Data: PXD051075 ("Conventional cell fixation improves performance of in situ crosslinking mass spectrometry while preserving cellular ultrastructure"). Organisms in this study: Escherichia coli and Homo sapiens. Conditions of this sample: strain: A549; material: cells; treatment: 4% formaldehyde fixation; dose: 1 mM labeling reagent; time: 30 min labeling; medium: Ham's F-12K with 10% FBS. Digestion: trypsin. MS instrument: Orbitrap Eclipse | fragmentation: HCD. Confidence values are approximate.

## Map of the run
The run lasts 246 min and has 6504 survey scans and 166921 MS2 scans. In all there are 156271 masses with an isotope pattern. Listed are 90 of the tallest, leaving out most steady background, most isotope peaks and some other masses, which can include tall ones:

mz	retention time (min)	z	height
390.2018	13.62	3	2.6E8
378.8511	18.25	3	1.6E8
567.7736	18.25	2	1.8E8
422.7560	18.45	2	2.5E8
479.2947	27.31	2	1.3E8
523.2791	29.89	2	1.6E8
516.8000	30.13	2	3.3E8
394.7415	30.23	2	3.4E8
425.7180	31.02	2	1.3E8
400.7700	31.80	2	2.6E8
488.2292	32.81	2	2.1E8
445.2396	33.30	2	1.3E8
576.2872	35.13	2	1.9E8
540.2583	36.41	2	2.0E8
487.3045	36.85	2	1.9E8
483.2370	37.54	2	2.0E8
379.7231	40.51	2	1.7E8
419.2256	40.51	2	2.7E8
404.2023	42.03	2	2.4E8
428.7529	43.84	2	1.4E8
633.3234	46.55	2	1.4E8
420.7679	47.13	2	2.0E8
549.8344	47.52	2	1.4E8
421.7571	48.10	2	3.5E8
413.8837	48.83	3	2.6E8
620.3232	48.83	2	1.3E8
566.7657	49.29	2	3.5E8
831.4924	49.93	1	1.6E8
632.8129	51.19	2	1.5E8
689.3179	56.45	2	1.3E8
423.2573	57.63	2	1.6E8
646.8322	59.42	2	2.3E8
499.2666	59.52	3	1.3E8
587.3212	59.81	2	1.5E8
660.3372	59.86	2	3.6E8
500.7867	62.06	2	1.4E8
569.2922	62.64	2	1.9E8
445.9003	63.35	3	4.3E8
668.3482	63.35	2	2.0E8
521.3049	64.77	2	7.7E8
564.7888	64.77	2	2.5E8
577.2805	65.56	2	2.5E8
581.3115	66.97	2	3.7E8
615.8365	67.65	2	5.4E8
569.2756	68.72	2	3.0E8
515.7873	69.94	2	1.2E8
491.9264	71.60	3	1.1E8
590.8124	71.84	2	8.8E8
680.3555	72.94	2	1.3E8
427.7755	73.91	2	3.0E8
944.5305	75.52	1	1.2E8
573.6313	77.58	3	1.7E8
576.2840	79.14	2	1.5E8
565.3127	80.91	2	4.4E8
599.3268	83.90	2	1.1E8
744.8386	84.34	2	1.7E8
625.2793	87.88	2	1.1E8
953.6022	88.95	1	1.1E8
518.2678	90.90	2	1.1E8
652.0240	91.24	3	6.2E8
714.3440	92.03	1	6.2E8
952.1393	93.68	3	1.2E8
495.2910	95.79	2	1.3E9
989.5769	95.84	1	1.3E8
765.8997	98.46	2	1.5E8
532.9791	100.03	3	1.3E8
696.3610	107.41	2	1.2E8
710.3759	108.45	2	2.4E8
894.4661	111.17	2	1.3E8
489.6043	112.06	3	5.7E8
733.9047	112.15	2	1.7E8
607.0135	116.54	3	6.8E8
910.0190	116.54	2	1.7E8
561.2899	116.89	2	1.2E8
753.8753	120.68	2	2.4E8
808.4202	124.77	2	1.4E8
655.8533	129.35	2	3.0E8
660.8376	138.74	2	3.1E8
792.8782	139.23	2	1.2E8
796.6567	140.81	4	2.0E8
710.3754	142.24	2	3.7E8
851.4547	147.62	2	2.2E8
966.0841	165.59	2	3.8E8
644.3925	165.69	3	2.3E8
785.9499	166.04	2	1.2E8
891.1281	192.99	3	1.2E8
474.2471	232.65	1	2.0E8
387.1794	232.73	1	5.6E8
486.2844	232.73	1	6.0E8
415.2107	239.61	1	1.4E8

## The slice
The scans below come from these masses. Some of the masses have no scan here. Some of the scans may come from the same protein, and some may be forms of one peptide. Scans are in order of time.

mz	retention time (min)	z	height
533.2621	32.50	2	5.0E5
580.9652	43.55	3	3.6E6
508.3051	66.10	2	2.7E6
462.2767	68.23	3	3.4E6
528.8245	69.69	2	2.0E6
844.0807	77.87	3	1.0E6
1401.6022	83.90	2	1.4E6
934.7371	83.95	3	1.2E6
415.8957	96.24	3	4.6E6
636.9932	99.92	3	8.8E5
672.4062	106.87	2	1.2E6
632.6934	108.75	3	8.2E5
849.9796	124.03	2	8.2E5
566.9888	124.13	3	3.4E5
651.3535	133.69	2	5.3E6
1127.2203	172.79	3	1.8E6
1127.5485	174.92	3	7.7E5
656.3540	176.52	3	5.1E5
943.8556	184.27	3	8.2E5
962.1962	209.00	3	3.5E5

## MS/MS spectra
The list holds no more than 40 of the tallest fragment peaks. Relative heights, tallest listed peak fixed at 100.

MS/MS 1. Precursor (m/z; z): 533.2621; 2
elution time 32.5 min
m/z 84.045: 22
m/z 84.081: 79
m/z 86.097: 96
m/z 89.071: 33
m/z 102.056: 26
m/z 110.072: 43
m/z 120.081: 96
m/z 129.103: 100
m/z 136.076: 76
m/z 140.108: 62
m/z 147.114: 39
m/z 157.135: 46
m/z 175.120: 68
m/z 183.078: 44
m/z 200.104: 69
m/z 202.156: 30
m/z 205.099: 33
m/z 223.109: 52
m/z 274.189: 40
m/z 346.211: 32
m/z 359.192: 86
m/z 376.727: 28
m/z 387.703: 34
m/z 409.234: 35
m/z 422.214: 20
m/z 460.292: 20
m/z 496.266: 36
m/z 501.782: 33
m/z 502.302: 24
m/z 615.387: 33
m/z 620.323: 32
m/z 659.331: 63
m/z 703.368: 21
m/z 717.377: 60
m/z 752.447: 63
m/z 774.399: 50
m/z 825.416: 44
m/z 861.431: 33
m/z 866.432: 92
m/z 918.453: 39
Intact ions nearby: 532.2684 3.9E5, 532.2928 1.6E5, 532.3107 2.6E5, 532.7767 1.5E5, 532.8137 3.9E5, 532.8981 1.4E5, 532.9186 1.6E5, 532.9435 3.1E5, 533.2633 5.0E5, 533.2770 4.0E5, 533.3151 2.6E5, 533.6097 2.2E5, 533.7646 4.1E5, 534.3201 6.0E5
Assigned peaks:
Imm-F	120.081
y5^2	359.192
y1	175.120
y5	717.377
y6	774.399
y8	918.453
y6^2	387.703
b2	205.099
y7	861.431
y4	620.323
y3	460.292
y7-H2O^2	422.214
ID: FGSGPC(+57.02)K(+56.03)TR (fairly high)

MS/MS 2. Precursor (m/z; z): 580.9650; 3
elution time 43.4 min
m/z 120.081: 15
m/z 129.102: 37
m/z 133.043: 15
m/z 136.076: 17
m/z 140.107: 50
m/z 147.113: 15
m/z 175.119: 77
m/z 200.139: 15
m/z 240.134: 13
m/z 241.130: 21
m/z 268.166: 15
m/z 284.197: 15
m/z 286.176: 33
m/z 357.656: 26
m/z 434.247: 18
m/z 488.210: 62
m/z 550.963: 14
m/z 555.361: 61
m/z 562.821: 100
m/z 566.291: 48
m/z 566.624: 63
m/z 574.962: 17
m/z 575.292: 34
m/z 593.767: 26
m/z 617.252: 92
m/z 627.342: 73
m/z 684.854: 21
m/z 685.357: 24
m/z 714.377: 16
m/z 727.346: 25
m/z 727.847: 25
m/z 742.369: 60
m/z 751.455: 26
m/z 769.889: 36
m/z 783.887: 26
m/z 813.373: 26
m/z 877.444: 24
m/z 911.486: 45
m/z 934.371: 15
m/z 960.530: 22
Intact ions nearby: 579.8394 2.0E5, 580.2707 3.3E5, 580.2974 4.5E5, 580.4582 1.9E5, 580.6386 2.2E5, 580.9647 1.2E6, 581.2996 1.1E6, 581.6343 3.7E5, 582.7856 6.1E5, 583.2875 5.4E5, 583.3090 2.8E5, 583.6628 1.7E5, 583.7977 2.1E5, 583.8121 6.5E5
Assigned peaks:
y10^2	562.821
b5	617.252
y1	175.119
y11^2	627.342
b4	488.210
y5	555.361
y13^2	742.369
y8-NH3	911.486
precursor-NH3^3	575.292
b7	813.373
b6^2	357.656
y7-NH3	751.455
b14^2	783.887
b10^2	593.767
b13^2 isotope	727.847
b13^2	727.346
y12^2 isotope	685.357
y12^2	684.854
b2-NH3	241.130
precursor-H2O^3	574.962
Imm-C(cam)	133.043
int(LGI)	284.197
int(PLG)	268.166
ID: TRDDEPVC(+57.02)GRPLGIR (high)

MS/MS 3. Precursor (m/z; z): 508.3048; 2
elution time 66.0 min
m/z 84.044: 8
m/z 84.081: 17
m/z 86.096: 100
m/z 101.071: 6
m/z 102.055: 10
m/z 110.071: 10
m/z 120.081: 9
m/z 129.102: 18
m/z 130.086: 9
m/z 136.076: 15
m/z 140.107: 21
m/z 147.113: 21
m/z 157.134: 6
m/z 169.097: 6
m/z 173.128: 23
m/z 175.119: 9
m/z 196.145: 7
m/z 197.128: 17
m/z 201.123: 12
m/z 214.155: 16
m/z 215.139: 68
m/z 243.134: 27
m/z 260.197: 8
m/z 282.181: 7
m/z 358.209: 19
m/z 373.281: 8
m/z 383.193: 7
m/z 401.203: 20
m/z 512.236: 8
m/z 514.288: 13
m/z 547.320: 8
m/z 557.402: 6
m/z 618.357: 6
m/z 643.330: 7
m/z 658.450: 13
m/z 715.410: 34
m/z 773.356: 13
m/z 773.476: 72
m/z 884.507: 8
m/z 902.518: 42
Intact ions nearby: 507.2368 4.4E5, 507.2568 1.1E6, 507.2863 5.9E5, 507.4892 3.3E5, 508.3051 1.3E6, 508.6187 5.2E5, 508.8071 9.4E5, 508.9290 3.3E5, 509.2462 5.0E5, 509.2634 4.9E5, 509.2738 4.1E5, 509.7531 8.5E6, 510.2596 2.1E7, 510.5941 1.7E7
Assigned peaks:
Imm-L/I	86.096
y6	773.476
a2	215.139
y7	902.518
b2	243.134
y1	147.113
int(DTK(+56.03))	401.203
y1-H2O	129.102
Imm-K-NH3	84.081
int(DTK(+56.03)L)	514.288
y5	658.450
Imm-E	102.055
y1-NH3	130.086
Imm-E-H2O	84.044
y3	373.281
y2	260.197
y7-H2O	884.507
int(DTK(+56.03)-H2O)	383.193
b5	643.330
y4	557.402
ID: LEDTK(+56.03)LIK (fairly high)

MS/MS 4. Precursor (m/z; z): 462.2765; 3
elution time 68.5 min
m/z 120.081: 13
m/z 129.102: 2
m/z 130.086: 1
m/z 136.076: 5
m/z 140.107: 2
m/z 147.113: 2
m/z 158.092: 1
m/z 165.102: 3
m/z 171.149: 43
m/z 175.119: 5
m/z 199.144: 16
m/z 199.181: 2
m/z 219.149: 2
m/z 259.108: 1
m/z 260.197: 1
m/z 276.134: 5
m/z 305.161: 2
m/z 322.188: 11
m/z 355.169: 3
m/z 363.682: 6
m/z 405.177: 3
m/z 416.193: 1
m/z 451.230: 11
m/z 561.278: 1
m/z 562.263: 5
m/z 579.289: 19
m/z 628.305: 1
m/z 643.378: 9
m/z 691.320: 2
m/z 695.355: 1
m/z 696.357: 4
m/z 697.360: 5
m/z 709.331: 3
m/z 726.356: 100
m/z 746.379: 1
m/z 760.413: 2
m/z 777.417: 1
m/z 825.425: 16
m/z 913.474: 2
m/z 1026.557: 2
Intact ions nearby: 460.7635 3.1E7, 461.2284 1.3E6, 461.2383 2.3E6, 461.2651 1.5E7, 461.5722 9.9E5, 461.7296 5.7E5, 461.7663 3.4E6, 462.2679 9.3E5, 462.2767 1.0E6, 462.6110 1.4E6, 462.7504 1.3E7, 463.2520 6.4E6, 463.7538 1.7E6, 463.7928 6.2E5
Assigned peaks:
y11^2	643.378
y1	147.113
a2	129.102
y1-NH3	130.086
y2	260.197
ID: VGGRLEDTK(+56.03)LIK (low)

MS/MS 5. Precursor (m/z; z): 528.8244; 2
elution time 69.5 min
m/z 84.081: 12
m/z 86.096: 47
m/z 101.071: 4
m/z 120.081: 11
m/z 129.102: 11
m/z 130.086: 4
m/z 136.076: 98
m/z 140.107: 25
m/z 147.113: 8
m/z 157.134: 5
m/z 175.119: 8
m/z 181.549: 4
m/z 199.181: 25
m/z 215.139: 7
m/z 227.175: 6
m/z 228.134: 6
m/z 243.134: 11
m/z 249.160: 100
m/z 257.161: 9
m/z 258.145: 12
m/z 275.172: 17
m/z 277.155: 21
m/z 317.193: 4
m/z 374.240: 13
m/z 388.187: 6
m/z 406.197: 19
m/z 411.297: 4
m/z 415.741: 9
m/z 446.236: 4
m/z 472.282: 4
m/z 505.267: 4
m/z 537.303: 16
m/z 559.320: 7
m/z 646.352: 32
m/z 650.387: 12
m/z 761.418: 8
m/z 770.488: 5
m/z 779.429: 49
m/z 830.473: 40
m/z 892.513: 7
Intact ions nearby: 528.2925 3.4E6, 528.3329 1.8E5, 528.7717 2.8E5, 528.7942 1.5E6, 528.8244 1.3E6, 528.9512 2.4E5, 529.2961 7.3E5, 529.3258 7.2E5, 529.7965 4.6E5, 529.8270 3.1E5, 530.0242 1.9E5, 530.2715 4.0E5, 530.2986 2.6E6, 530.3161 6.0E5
Assigned peaks:
Imm-L/I	86.096
y7	830.473
y6	646.352
a2	199.181
y7^2	415.741
y1	175.119
y5	559.320
b2	227.175
b3	411.297
y3	317.193
y4	446.236
y8^2	472.282
ID: LIK(+56.03)SLEAAR (fairly high)

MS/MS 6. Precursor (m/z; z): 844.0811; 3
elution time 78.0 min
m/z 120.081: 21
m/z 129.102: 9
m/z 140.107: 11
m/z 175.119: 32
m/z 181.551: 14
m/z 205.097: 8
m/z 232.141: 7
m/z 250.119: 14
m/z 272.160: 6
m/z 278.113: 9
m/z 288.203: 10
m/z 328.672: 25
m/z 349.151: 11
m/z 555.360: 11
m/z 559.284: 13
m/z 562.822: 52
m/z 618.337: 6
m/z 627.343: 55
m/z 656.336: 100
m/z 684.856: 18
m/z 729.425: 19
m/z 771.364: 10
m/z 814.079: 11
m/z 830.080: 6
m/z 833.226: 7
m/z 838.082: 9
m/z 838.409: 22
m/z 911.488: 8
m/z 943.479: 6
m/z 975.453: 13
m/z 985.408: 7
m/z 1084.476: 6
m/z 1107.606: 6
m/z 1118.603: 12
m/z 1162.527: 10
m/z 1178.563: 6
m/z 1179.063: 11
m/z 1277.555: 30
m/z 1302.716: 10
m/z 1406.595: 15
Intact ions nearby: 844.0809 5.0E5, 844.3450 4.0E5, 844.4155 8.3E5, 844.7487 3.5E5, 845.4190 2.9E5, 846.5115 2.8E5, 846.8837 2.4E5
Assigned peaks:
y11^2	627.343
y10^2	562.822
y1	175.119
b11	1277.555
precursor-NH3^3	838.409
Imm-F	120.081
y12^2	684.856
b12	1406.595
b21^2 isotope	1179.063
b4	349.151
y5	555.360
y2	288.203
b10	1162.527
precursor-H2O^3	838.082
y8-NH3	911.488
b2	205.097
b21^2	1178.563
y10-NH3	1107.606
y11-H2O^2	618.337
ID: FGSGPC(+57.02)K(+56.03)TRDDEPVC(+57.02)GRPLGIR (low)

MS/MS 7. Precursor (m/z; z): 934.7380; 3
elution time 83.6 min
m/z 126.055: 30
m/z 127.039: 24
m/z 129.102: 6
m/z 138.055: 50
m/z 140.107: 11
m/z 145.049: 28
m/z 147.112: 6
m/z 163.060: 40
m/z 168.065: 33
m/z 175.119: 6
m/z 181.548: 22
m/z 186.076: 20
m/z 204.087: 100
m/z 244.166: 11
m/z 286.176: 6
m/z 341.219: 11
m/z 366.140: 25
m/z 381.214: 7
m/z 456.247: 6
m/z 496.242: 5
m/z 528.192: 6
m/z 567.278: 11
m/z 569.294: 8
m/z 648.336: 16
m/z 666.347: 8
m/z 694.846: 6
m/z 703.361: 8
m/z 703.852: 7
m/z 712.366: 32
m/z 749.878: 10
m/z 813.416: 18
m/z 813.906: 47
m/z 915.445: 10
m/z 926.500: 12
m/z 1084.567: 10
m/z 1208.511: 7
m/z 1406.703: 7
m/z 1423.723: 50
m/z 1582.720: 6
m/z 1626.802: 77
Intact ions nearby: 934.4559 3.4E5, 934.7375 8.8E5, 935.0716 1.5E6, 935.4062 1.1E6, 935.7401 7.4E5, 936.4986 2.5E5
Assigned peaks:
ox HexNAc	204.087
Y1	1626.802
Y0	1423.723
ox HexNAc fragment	138.055
Y1^2	813.906
ox HexNAc-2H2O	168.065
Y0^2	712.366
ox HexHexNAc	366.140
ox HexNAc-H2O	186.076
y7	813.416
y12^2	648.336
y8	926.500
y5	567.278
y10	1084.567
Y2^2	915.445
y6	666.347
y3	381.214
ox Hex2HexNAc	528.192
y1-H2O	129.102
y1	147.112
y4	496.242
ID: AGPN(+1378.48)GTLFVADAYK (fairly high)

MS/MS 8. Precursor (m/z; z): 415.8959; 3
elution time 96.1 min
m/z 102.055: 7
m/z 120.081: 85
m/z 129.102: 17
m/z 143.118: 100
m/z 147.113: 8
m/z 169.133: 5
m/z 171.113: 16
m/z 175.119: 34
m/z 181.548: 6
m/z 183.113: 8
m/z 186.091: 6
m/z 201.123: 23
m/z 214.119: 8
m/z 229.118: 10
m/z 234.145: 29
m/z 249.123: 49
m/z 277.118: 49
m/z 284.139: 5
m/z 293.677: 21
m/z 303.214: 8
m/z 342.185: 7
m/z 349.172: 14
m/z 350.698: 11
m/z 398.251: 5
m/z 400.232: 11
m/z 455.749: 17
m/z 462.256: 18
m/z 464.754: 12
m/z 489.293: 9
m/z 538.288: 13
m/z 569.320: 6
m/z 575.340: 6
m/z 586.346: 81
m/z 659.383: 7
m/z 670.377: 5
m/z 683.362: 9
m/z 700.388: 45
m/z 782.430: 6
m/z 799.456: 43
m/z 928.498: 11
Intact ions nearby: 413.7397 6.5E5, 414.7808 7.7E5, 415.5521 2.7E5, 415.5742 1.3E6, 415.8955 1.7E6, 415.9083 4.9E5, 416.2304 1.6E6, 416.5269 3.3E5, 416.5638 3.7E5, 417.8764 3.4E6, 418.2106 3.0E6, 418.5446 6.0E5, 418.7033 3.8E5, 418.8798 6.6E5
Assigned peaks:
a2	143.118
Imm-F	120.081
y4	586.346
int(FE-CO)	249.123
int(FE)	277.118
y5	700.388
y6	799.456
y1	175.119
int(EV-CO)	201.123
y4^2	293.677
y7-H2O^2	455.749
b2	171.113
y8^2	538.288
y7^2	464.754
y7	928.498
y6^2	400.232
y5^2	350.698
int(EV)	229.118
y5-NH3	683.362
y3	489.293
y2	303.214
int(VN)	214.119
Imm-E	102.055
y5-NH3^2	342.185
y4-NH3	569.320
y6-NH3	782.430
int(PW)	284.139
ID: GLFEVNPWKR (high)

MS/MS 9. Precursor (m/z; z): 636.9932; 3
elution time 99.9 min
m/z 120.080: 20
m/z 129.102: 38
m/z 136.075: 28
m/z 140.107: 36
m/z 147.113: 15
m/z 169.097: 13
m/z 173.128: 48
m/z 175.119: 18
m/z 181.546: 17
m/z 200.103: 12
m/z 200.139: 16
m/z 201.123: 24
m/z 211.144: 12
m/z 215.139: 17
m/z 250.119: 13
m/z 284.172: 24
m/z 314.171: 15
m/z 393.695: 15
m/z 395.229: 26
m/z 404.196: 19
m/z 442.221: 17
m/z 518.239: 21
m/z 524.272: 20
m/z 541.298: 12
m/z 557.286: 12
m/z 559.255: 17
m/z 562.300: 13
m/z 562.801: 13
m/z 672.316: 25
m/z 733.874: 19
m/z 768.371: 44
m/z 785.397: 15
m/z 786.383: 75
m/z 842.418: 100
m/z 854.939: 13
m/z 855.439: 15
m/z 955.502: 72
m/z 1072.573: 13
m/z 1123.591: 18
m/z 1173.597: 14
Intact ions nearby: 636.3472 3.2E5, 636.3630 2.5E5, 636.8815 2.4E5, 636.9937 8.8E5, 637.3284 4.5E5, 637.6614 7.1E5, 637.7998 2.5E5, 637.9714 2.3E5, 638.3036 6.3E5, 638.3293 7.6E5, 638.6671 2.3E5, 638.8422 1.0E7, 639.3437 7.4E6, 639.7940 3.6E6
Assigned peaks: none made
ID: none found

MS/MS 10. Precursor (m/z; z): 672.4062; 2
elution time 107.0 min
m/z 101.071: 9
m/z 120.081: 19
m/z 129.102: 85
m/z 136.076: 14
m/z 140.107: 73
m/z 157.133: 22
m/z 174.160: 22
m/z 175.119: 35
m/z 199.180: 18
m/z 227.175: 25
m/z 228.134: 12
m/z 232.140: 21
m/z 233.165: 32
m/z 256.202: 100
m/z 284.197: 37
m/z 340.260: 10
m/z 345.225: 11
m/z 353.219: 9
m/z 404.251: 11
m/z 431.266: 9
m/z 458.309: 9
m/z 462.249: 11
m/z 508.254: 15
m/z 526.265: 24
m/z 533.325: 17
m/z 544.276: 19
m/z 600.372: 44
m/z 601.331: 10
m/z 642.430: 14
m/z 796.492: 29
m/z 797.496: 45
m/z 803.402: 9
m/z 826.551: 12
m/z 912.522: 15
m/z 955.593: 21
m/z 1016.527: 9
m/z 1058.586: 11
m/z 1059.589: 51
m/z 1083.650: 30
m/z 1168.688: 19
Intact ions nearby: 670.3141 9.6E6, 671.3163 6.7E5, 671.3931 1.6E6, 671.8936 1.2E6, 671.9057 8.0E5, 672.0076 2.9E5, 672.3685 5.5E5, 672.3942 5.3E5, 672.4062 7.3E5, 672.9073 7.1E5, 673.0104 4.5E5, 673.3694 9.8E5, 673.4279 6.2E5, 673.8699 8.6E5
Assigned peaks:
int(LIG)	284.197
y1	175.119
a2	233.165
y8	1083.650
y7	955.593
y2	232.140
Imm-F	120.081
y8-H2O^2	533.325
y5	642.430
y6	826.551
y3	345.225
y4	458.309
Imm-Q	101.071
ID: FIQEK(+56.03)K(+56.03)LIGR (fairly high)

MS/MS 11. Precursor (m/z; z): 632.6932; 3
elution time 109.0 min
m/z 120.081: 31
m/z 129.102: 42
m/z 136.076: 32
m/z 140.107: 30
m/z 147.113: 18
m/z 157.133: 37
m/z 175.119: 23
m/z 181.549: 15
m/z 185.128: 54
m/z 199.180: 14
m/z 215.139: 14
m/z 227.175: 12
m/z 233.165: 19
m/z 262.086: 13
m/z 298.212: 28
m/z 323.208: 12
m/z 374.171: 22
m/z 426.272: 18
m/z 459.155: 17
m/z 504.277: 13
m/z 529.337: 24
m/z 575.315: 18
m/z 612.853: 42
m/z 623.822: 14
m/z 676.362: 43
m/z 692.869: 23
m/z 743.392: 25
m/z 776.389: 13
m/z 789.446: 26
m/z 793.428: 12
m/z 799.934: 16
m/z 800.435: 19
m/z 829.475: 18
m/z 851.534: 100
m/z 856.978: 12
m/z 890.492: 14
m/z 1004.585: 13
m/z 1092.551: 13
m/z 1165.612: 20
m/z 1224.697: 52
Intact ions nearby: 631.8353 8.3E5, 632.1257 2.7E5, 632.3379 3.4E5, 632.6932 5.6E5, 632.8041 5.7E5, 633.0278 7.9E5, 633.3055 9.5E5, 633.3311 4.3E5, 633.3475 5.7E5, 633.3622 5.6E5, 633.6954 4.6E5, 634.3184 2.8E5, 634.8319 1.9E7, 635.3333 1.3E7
Assigned peaks:
y7	851.534
b2	185.128
y10	1224.697
y10^2	612.853
y1-H2O	129.102
a2	157.133
Imm-F	120.081
b3	298.212
y12^2	743.392
y4	529.337
y11^2	692.869
int(PFE)	374.171
y13^2 isotope	800.435
y1	147.113
y7^2	426.272
y13^2	799.934
int(IL-CO)	199.180
int(LT)	215.139
int(TC(+57.02))	262.086
int(IL)	227.175
int(PPK)	323.208
ID: IAILTC(+57.02)PFEPPKPK(+56.03)TK (fairly high)

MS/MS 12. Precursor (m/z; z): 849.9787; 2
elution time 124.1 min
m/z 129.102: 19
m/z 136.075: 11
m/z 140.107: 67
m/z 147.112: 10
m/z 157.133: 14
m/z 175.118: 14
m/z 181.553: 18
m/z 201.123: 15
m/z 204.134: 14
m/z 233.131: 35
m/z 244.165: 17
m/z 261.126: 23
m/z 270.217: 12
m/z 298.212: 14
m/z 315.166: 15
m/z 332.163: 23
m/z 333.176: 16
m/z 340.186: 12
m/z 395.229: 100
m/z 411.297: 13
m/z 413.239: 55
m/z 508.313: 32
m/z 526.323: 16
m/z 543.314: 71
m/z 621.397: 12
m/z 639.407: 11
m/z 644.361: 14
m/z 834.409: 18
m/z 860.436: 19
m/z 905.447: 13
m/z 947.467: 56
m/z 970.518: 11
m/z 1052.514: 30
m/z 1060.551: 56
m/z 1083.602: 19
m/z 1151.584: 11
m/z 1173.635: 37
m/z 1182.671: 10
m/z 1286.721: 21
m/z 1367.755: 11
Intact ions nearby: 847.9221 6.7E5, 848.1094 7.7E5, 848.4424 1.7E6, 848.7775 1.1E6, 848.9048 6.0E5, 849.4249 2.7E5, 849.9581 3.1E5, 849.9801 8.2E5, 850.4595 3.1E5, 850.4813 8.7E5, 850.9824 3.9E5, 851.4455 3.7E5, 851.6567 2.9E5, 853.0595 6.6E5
Assigned peaks:
b3-H2O	395.229
y5	543.314
y9	947.467
y10	1060.551
b3	413.239
y11	1173.635
b4-H2O	508.313
y12	1286.721
y8	860.436
y1-H2O	129.102
y3	333.176
b4	526.323
a2	201.123
y3-H2O	315.166
y2	204.134
int(K(+56.03)L)	298.212
y6	644.361
int(K(+56.03)LL)	411.297
int(K(+56.03)L-CO)	270.217
b5-H2O	621.397
int(PIE)	340.186
b5	639.407
y1	147.112
ID: EVK(+56.03)LLLSSETPIEGK (fairly high)

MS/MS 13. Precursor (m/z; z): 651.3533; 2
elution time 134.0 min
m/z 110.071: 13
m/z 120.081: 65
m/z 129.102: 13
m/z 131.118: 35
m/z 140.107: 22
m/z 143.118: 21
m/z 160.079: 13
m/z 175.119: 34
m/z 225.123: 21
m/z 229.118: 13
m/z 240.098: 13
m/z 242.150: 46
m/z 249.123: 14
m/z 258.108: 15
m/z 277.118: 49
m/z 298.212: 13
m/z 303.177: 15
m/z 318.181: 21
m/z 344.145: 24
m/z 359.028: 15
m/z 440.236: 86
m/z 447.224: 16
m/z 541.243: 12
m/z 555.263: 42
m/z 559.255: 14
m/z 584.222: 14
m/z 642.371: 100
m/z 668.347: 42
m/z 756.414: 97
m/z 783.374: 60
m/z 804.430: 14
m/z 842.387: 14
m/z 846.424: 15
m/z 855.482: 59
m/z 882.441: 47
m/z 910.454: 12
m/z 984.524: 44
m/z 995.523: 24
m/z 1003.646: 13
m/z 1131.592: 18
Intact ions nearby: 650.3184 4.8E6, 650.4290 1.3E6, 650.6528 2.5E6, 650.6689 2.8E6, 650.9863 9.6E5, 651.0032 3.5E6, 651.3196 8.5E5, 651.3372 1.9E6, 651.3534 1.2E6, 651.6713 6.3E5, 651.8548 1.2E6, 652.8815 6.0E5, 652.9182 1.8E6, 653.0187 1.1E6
Compared with scan 8, the neutral mass is about 56.03 Da heavier. The peaks in common include that scan's y1. Moved by the same mass: scan 8's y4 to 642.371, y5 to 756.414, y6 to 855.482, y7 to 984.524.
Assigned peaks:
y4	642.371
y5	756.414
Imm-F	120.081
y6	855.482
y7	984.524
y1	175.119
a2	143.118
b3	318.181
y8	1131.592
b4	447.224
ID: GLFEVNPWK(+56.03)R (fairly high)

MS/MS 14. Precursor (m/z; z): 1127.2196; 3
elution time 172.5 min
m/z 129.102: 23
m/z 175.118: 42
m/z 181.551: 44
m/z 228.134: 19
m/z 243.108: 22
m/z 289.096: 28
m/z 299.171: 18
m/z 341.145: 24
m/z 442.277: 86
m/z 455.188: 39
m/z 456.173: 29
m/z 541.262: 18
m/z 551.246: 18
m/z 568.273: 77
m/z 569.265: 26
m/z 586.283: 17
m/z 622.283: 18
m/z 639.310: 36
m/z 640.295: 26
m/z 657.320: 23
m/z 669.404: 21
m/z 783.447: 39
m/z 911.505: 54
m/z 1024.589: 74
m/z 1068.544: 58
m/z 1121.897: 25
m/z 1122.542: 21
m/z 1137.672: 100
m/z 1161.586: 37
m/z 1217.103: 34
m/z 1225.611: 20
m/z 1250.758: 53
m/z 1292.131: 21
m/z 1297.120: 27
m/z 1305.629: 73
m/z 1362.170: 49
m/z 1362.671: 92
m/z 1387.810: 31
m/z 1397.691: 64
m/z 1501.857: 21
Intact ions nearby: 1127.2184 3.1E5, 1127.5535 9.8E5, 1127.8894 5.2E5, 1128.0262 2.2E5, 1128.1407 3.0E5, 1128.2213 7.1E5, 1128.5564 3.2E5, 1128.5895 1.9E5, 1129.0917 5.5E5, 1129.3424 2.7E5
Assigned peaks:
y10	1137.672
y23^2 isotope	1362.671
y4	442.277
b6-H2O	568.273
y9	1024.589
y22^2	1305.629
y24^2	1397.691
y19^2	1068.544
y8	911.505
y11	1250.758
y23^2	1362.170
y1	175.118
y7	783.447
b5-H2O	455.188
y20^2	1161.586
b7-H2O	639.310
y21-NH3^2	1217.103
y12	1387.810
b5-NH3	456.173
int(C(+57.02)Q)	289.096
y22-NH3^2	1297.120
b7-NH3	640.295
b4-H2O	341.145
b7	657.320
int(QN)	243.108
y13	1501.857
y6	669.404
y21^2	1225.611
int(NL)	228.134
int(ANL)	299.171
b6	586.283
ID: ETGANLAIC(+57.02)QWGFDDEANHLLLQNNLPAVR (high)

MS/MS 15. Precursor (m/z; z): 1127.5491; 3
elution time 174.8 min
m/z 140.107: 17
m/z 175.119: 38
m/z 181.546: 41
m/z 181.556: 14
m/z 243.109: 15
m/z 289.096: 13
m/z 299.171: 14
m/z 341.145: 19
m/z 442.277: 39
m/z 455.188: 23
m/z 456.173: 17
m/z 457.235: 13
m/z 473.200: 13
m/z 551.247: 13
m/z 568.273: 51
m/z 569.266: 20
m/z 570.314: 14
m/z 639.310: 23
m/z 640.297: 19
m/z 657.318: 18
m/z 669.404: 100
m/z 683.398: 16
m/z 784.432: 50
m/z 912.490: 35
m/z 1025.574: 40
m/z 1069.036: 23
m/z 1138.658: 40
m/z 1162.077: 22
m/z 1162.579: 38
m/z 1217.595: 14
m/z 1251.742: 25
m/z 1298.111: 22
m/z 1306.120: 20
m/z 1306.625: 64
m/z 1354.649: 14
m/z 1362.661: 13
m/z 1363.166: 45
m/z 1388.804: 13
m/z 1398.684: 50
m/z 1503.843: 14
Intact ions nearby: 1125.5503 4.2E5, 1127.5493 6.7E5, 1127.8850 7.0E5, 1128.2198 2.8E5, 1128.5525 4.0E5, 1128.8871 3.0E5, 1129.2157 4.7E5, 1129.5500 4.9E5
Compared with scan 14, the neutral mass is about 0.99 Da heavier. Shared peaks include scan 14's b7, y1, y4 and y6. Shifted by that mass: scan 14's y7 to 784.432, y8 to 912.490, y9 to 1025.574, y10 to 1138.658, y11 to 1251.742.
Assigned peaks:
y6	669.404
b6-H2O	568.273
y7	784.432
y9	1025.574
y10	1138.658
y4	442.277
y1	175.119
y20^2 isotope	1162.579
y8	912.490
y11	1251.742
y19^2	1069.036
b7-H2O	639.310
b5-H2O	455.188
y20^2	1162.077
y22^2	1306.120
b4-H2O	341.145
b7-NH3	640.297
b7	657.318
b5-NH3	456.173
int(GAN)	243.109
int(ANL)	299.171
y21-NH3^2	1217.595
y23^2	1362.661
y12	1388.804
int(C(+57.02)Q)	289.096
b5	473.200
ID: ETGANLAIC(+57.02)QWGFDDEANHLLLQN(+0.98)NLPAVR (fairly high)

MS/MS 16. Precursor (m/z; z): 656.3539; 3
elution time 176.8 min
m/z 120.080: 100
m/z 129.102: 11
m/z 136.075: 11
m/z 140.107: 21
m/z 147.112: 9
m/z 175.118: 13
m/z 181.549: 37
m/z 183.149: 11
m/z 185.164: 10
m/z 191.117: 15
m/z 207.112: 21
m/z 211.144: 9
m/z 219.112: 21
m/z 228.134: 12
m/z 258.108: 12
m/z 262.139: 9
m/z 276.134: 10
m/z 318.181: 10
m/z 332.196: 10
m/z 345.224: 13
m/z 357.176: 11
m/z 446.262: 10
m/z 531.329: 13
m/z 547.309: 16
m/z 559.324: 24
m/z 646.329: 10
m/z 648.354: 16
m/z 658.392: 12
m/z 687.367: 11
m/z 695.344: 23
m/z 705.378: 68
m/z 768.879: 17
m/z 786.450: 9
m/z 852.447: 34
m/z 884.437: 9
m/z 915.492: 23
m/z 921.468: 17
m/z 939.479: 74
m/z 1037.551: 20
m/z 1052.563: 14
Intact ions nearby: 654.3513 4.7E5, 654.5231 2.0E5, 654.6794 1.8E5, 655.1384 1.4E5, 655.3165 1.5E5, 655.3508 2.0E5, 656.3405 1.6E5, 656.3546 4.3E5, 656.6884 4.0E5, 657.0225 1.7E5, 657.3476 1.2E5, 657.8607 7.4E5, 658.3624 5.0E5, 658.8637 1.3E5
Assigned peaks:
Imm-F	120.080
y8	939.479
y6	705.378
y7	852.447
b6	559.324
b9	915.492
int(FA)	219.112
y8-H2O	921.468
y4	547.309
y5	648.354
int(FA-CO)	191.117
y9	1052.563
a6	531.329
int(VQ)	228.134
b7	658.392
int(QE)	258.108
y1-H2O	129.102
y6-H2O	687.367
int(VQE)	357.176
int(GFA)	276.134
b3	318.181
y11-H2O^2	646.329
y3	446.262
y2	262.139
b8	786.450
y1	147.112
ID: LGFAGLVQEISFGTTK(+56.03)DK (fairly high)

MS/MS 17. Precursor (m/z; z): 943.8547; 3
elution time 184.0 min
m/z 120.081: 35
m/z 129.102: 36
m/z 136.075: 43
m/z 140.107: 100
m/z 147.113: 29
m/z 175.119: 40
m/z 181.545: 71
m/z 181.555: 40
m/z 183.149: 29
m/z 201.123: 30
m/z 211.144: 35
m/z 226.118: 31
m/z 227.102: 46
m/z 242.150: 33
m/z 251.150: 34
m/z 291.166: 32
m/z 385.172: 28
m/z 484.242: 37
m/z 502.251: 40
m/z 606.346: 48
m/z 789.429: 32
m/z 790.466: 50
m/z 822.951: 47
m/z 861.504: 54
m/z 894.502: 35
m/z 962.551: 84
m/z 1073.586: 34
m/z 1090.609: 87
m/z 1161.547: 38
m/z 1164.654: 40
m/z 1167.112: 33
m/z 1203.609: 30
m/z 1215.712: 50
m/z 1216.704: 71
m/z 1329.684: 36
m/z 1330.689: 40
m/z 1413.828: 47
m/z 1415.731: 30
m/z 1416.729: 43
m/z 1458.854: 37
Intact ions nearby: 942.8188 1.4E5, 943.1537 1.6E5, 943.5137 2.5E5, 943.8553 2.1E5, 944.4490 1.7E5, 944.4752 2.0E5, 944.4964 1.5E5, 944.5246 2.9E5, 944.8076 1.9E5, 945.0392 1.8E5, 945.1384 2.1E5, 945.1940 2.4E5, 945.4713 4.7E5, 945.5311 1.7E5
Assigned peaks:
y6	606.346
b13 isotope	1416.729
b5	502.251
y21^2	1164.654
b5-H2O	484.242
y1-H2O	129.102
y10-H2O	1073.586
y3	291.166
b13	1415.731
b2	201.123
y1	147.113
b4-H2O	385.172
ID: ISDSVLVDIKDTEPLIQTAK(+57.02)TTLGSK (very low)

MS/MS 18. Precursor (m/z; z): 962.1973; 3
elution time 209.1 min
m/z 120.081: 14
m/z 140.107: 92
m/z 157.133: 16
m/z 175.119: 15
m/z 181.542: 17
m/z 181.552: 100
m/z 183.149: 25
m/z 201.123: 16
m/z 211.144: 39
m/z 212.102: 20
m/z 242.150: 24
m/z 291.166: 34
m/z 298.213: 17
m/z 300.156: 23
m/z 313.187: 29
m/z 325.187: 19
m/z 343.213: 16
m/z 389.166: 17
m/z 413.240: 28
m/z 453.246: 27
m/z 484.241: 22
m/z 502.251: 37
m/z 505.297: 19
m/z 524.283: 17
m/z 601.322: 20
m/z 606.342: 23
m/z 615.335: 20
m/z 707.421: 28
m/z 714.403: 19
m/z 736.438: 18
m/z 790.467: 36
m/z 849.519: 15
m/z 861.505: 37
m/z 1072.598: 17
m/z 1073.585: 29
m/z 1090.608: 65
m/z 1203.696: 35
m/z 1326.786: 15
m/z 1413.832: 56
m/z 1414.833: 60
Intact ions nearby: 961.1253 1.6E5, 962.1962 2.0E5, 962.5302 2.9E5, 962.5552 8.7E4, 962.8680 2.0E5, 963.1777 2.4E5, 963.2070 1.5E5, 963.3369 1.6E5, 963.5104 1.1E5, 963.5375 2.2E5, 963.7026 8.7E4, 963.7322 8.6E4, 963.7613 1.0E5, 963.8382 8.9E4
Assigned peaks:
y10	1090.608
y13 isotope	1414.833
y13	1413.832
int(PL)	211.144
y8	861.505
b5	502.251
y7	790.467
y11	1203.696
y3	291.166
y10-NH3	1073.585
y13^2	707.421
int(DIK(+56.03))	413.240
int(PL-CO)	183.149
int(IQ)	242.150
int(K(+56.03)D)	300.156
y6	606.342
b5-H2O	484.241
b6	615.335
b7	714.403
y5	505.297
int(IK(+56.03))	298.213
y10-H2O	1072.598
int(SDSV)	389.166
b2	201.123
ID: ISDSVLVDIK(+56.03)DTEPLIQTAK(+56.03)TTLGSK (low)

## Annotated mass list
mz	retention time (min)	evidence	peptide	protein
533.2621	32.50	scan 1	FGSGPC(+57.02)K(+56.03)TR	APMAP
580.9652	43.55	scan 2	TRDDEPVC(+57.02)GRPLGIR	APMAP
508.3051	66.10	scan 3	LEDTK(+56.03)LIK	CCT5
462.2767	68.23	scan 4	VGGRLEDTK(+56.03)LIK (only a guess)	CCT5, if the peptide is right
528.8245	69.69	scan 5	LIK(+56.03)SLEAAR	ETF1
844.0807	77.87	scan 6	FGSGPC(+57.02)K(+56.03)TRDDEPVC(+57.02)GRPLGIR (only a guess)	APMAP, if the peptide is right
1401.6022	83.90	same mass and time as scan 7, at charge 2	AGPN(+1378.48)GTLFVADAYK	APMAP
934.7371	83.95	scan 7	AGPN(+1378.48)GTLFVADAYK	APMAP
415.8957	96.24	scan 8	GLFEVNPWKR	APMAP
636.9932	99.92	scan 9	not assigned	-
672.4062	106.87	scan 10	FIQEK(+56.03)K(+56.03)LIGR	ETF1
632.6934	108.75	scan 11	IAILTC(+57.02)PFEPPKPK(+56.03)TK	CCT5
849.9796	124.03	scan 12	EVK(+56.03)LLLSSETPIEGK	APMAP
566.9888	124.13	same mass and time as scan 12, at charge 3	EVK(+56.03)LLLSSETPIEGK	APMAP
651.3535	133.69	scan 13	GLFEVNPWK(+56.03)R	APMAP
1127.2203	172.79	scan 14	ETGANLAIC(+57.02)QWGFDDEANHLLLQNNLPAVR	CCT5
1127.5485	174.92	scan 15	ETGANLAIC(+57.02)QWGFDDEANHLLLQN(+0.98)NLPAVR	CCT5
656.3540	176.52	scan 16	LGFAGLVQEISFGTTK(+56.03)DK	CCT5
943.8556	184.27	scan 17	ISDSVLVDIKDTEPLIQTAK(+57.02)TTLGSK (only a guess)	CCT5, if the peptide is right
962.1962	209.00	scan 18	ISDSVLVDIK(+56.03)DTEPLIQTAK(+56.03)TTLGSK (only a guess)	CCT5, if the peptide is right

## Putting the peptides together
- Scans 1, 2, 7, 8, 12 and 13: 5 peptides of Adipocyte plasma membrane-associated protein (APMAP, Q9HDC9). These scans cover residues 135-195 of its 416 residues. Scan 6 may belong here too.
- Scans 3, 11, 14, 15 and 16: 4 peptides of T-complex protein 1 subunit epsilon (CCT5, P48643). These scans cover residues 219-226, 248-263, 294-323 and 353-370 of its 541 residues. Scans 4, 17 and 18 may belong here too.
- Scans 5 and 10: 2 peptides of Eukaryotic peptide chain release factor subunit 1 (ETF1, P62495). These scans cover residues 20-28 and 280-289 of its 437 residues.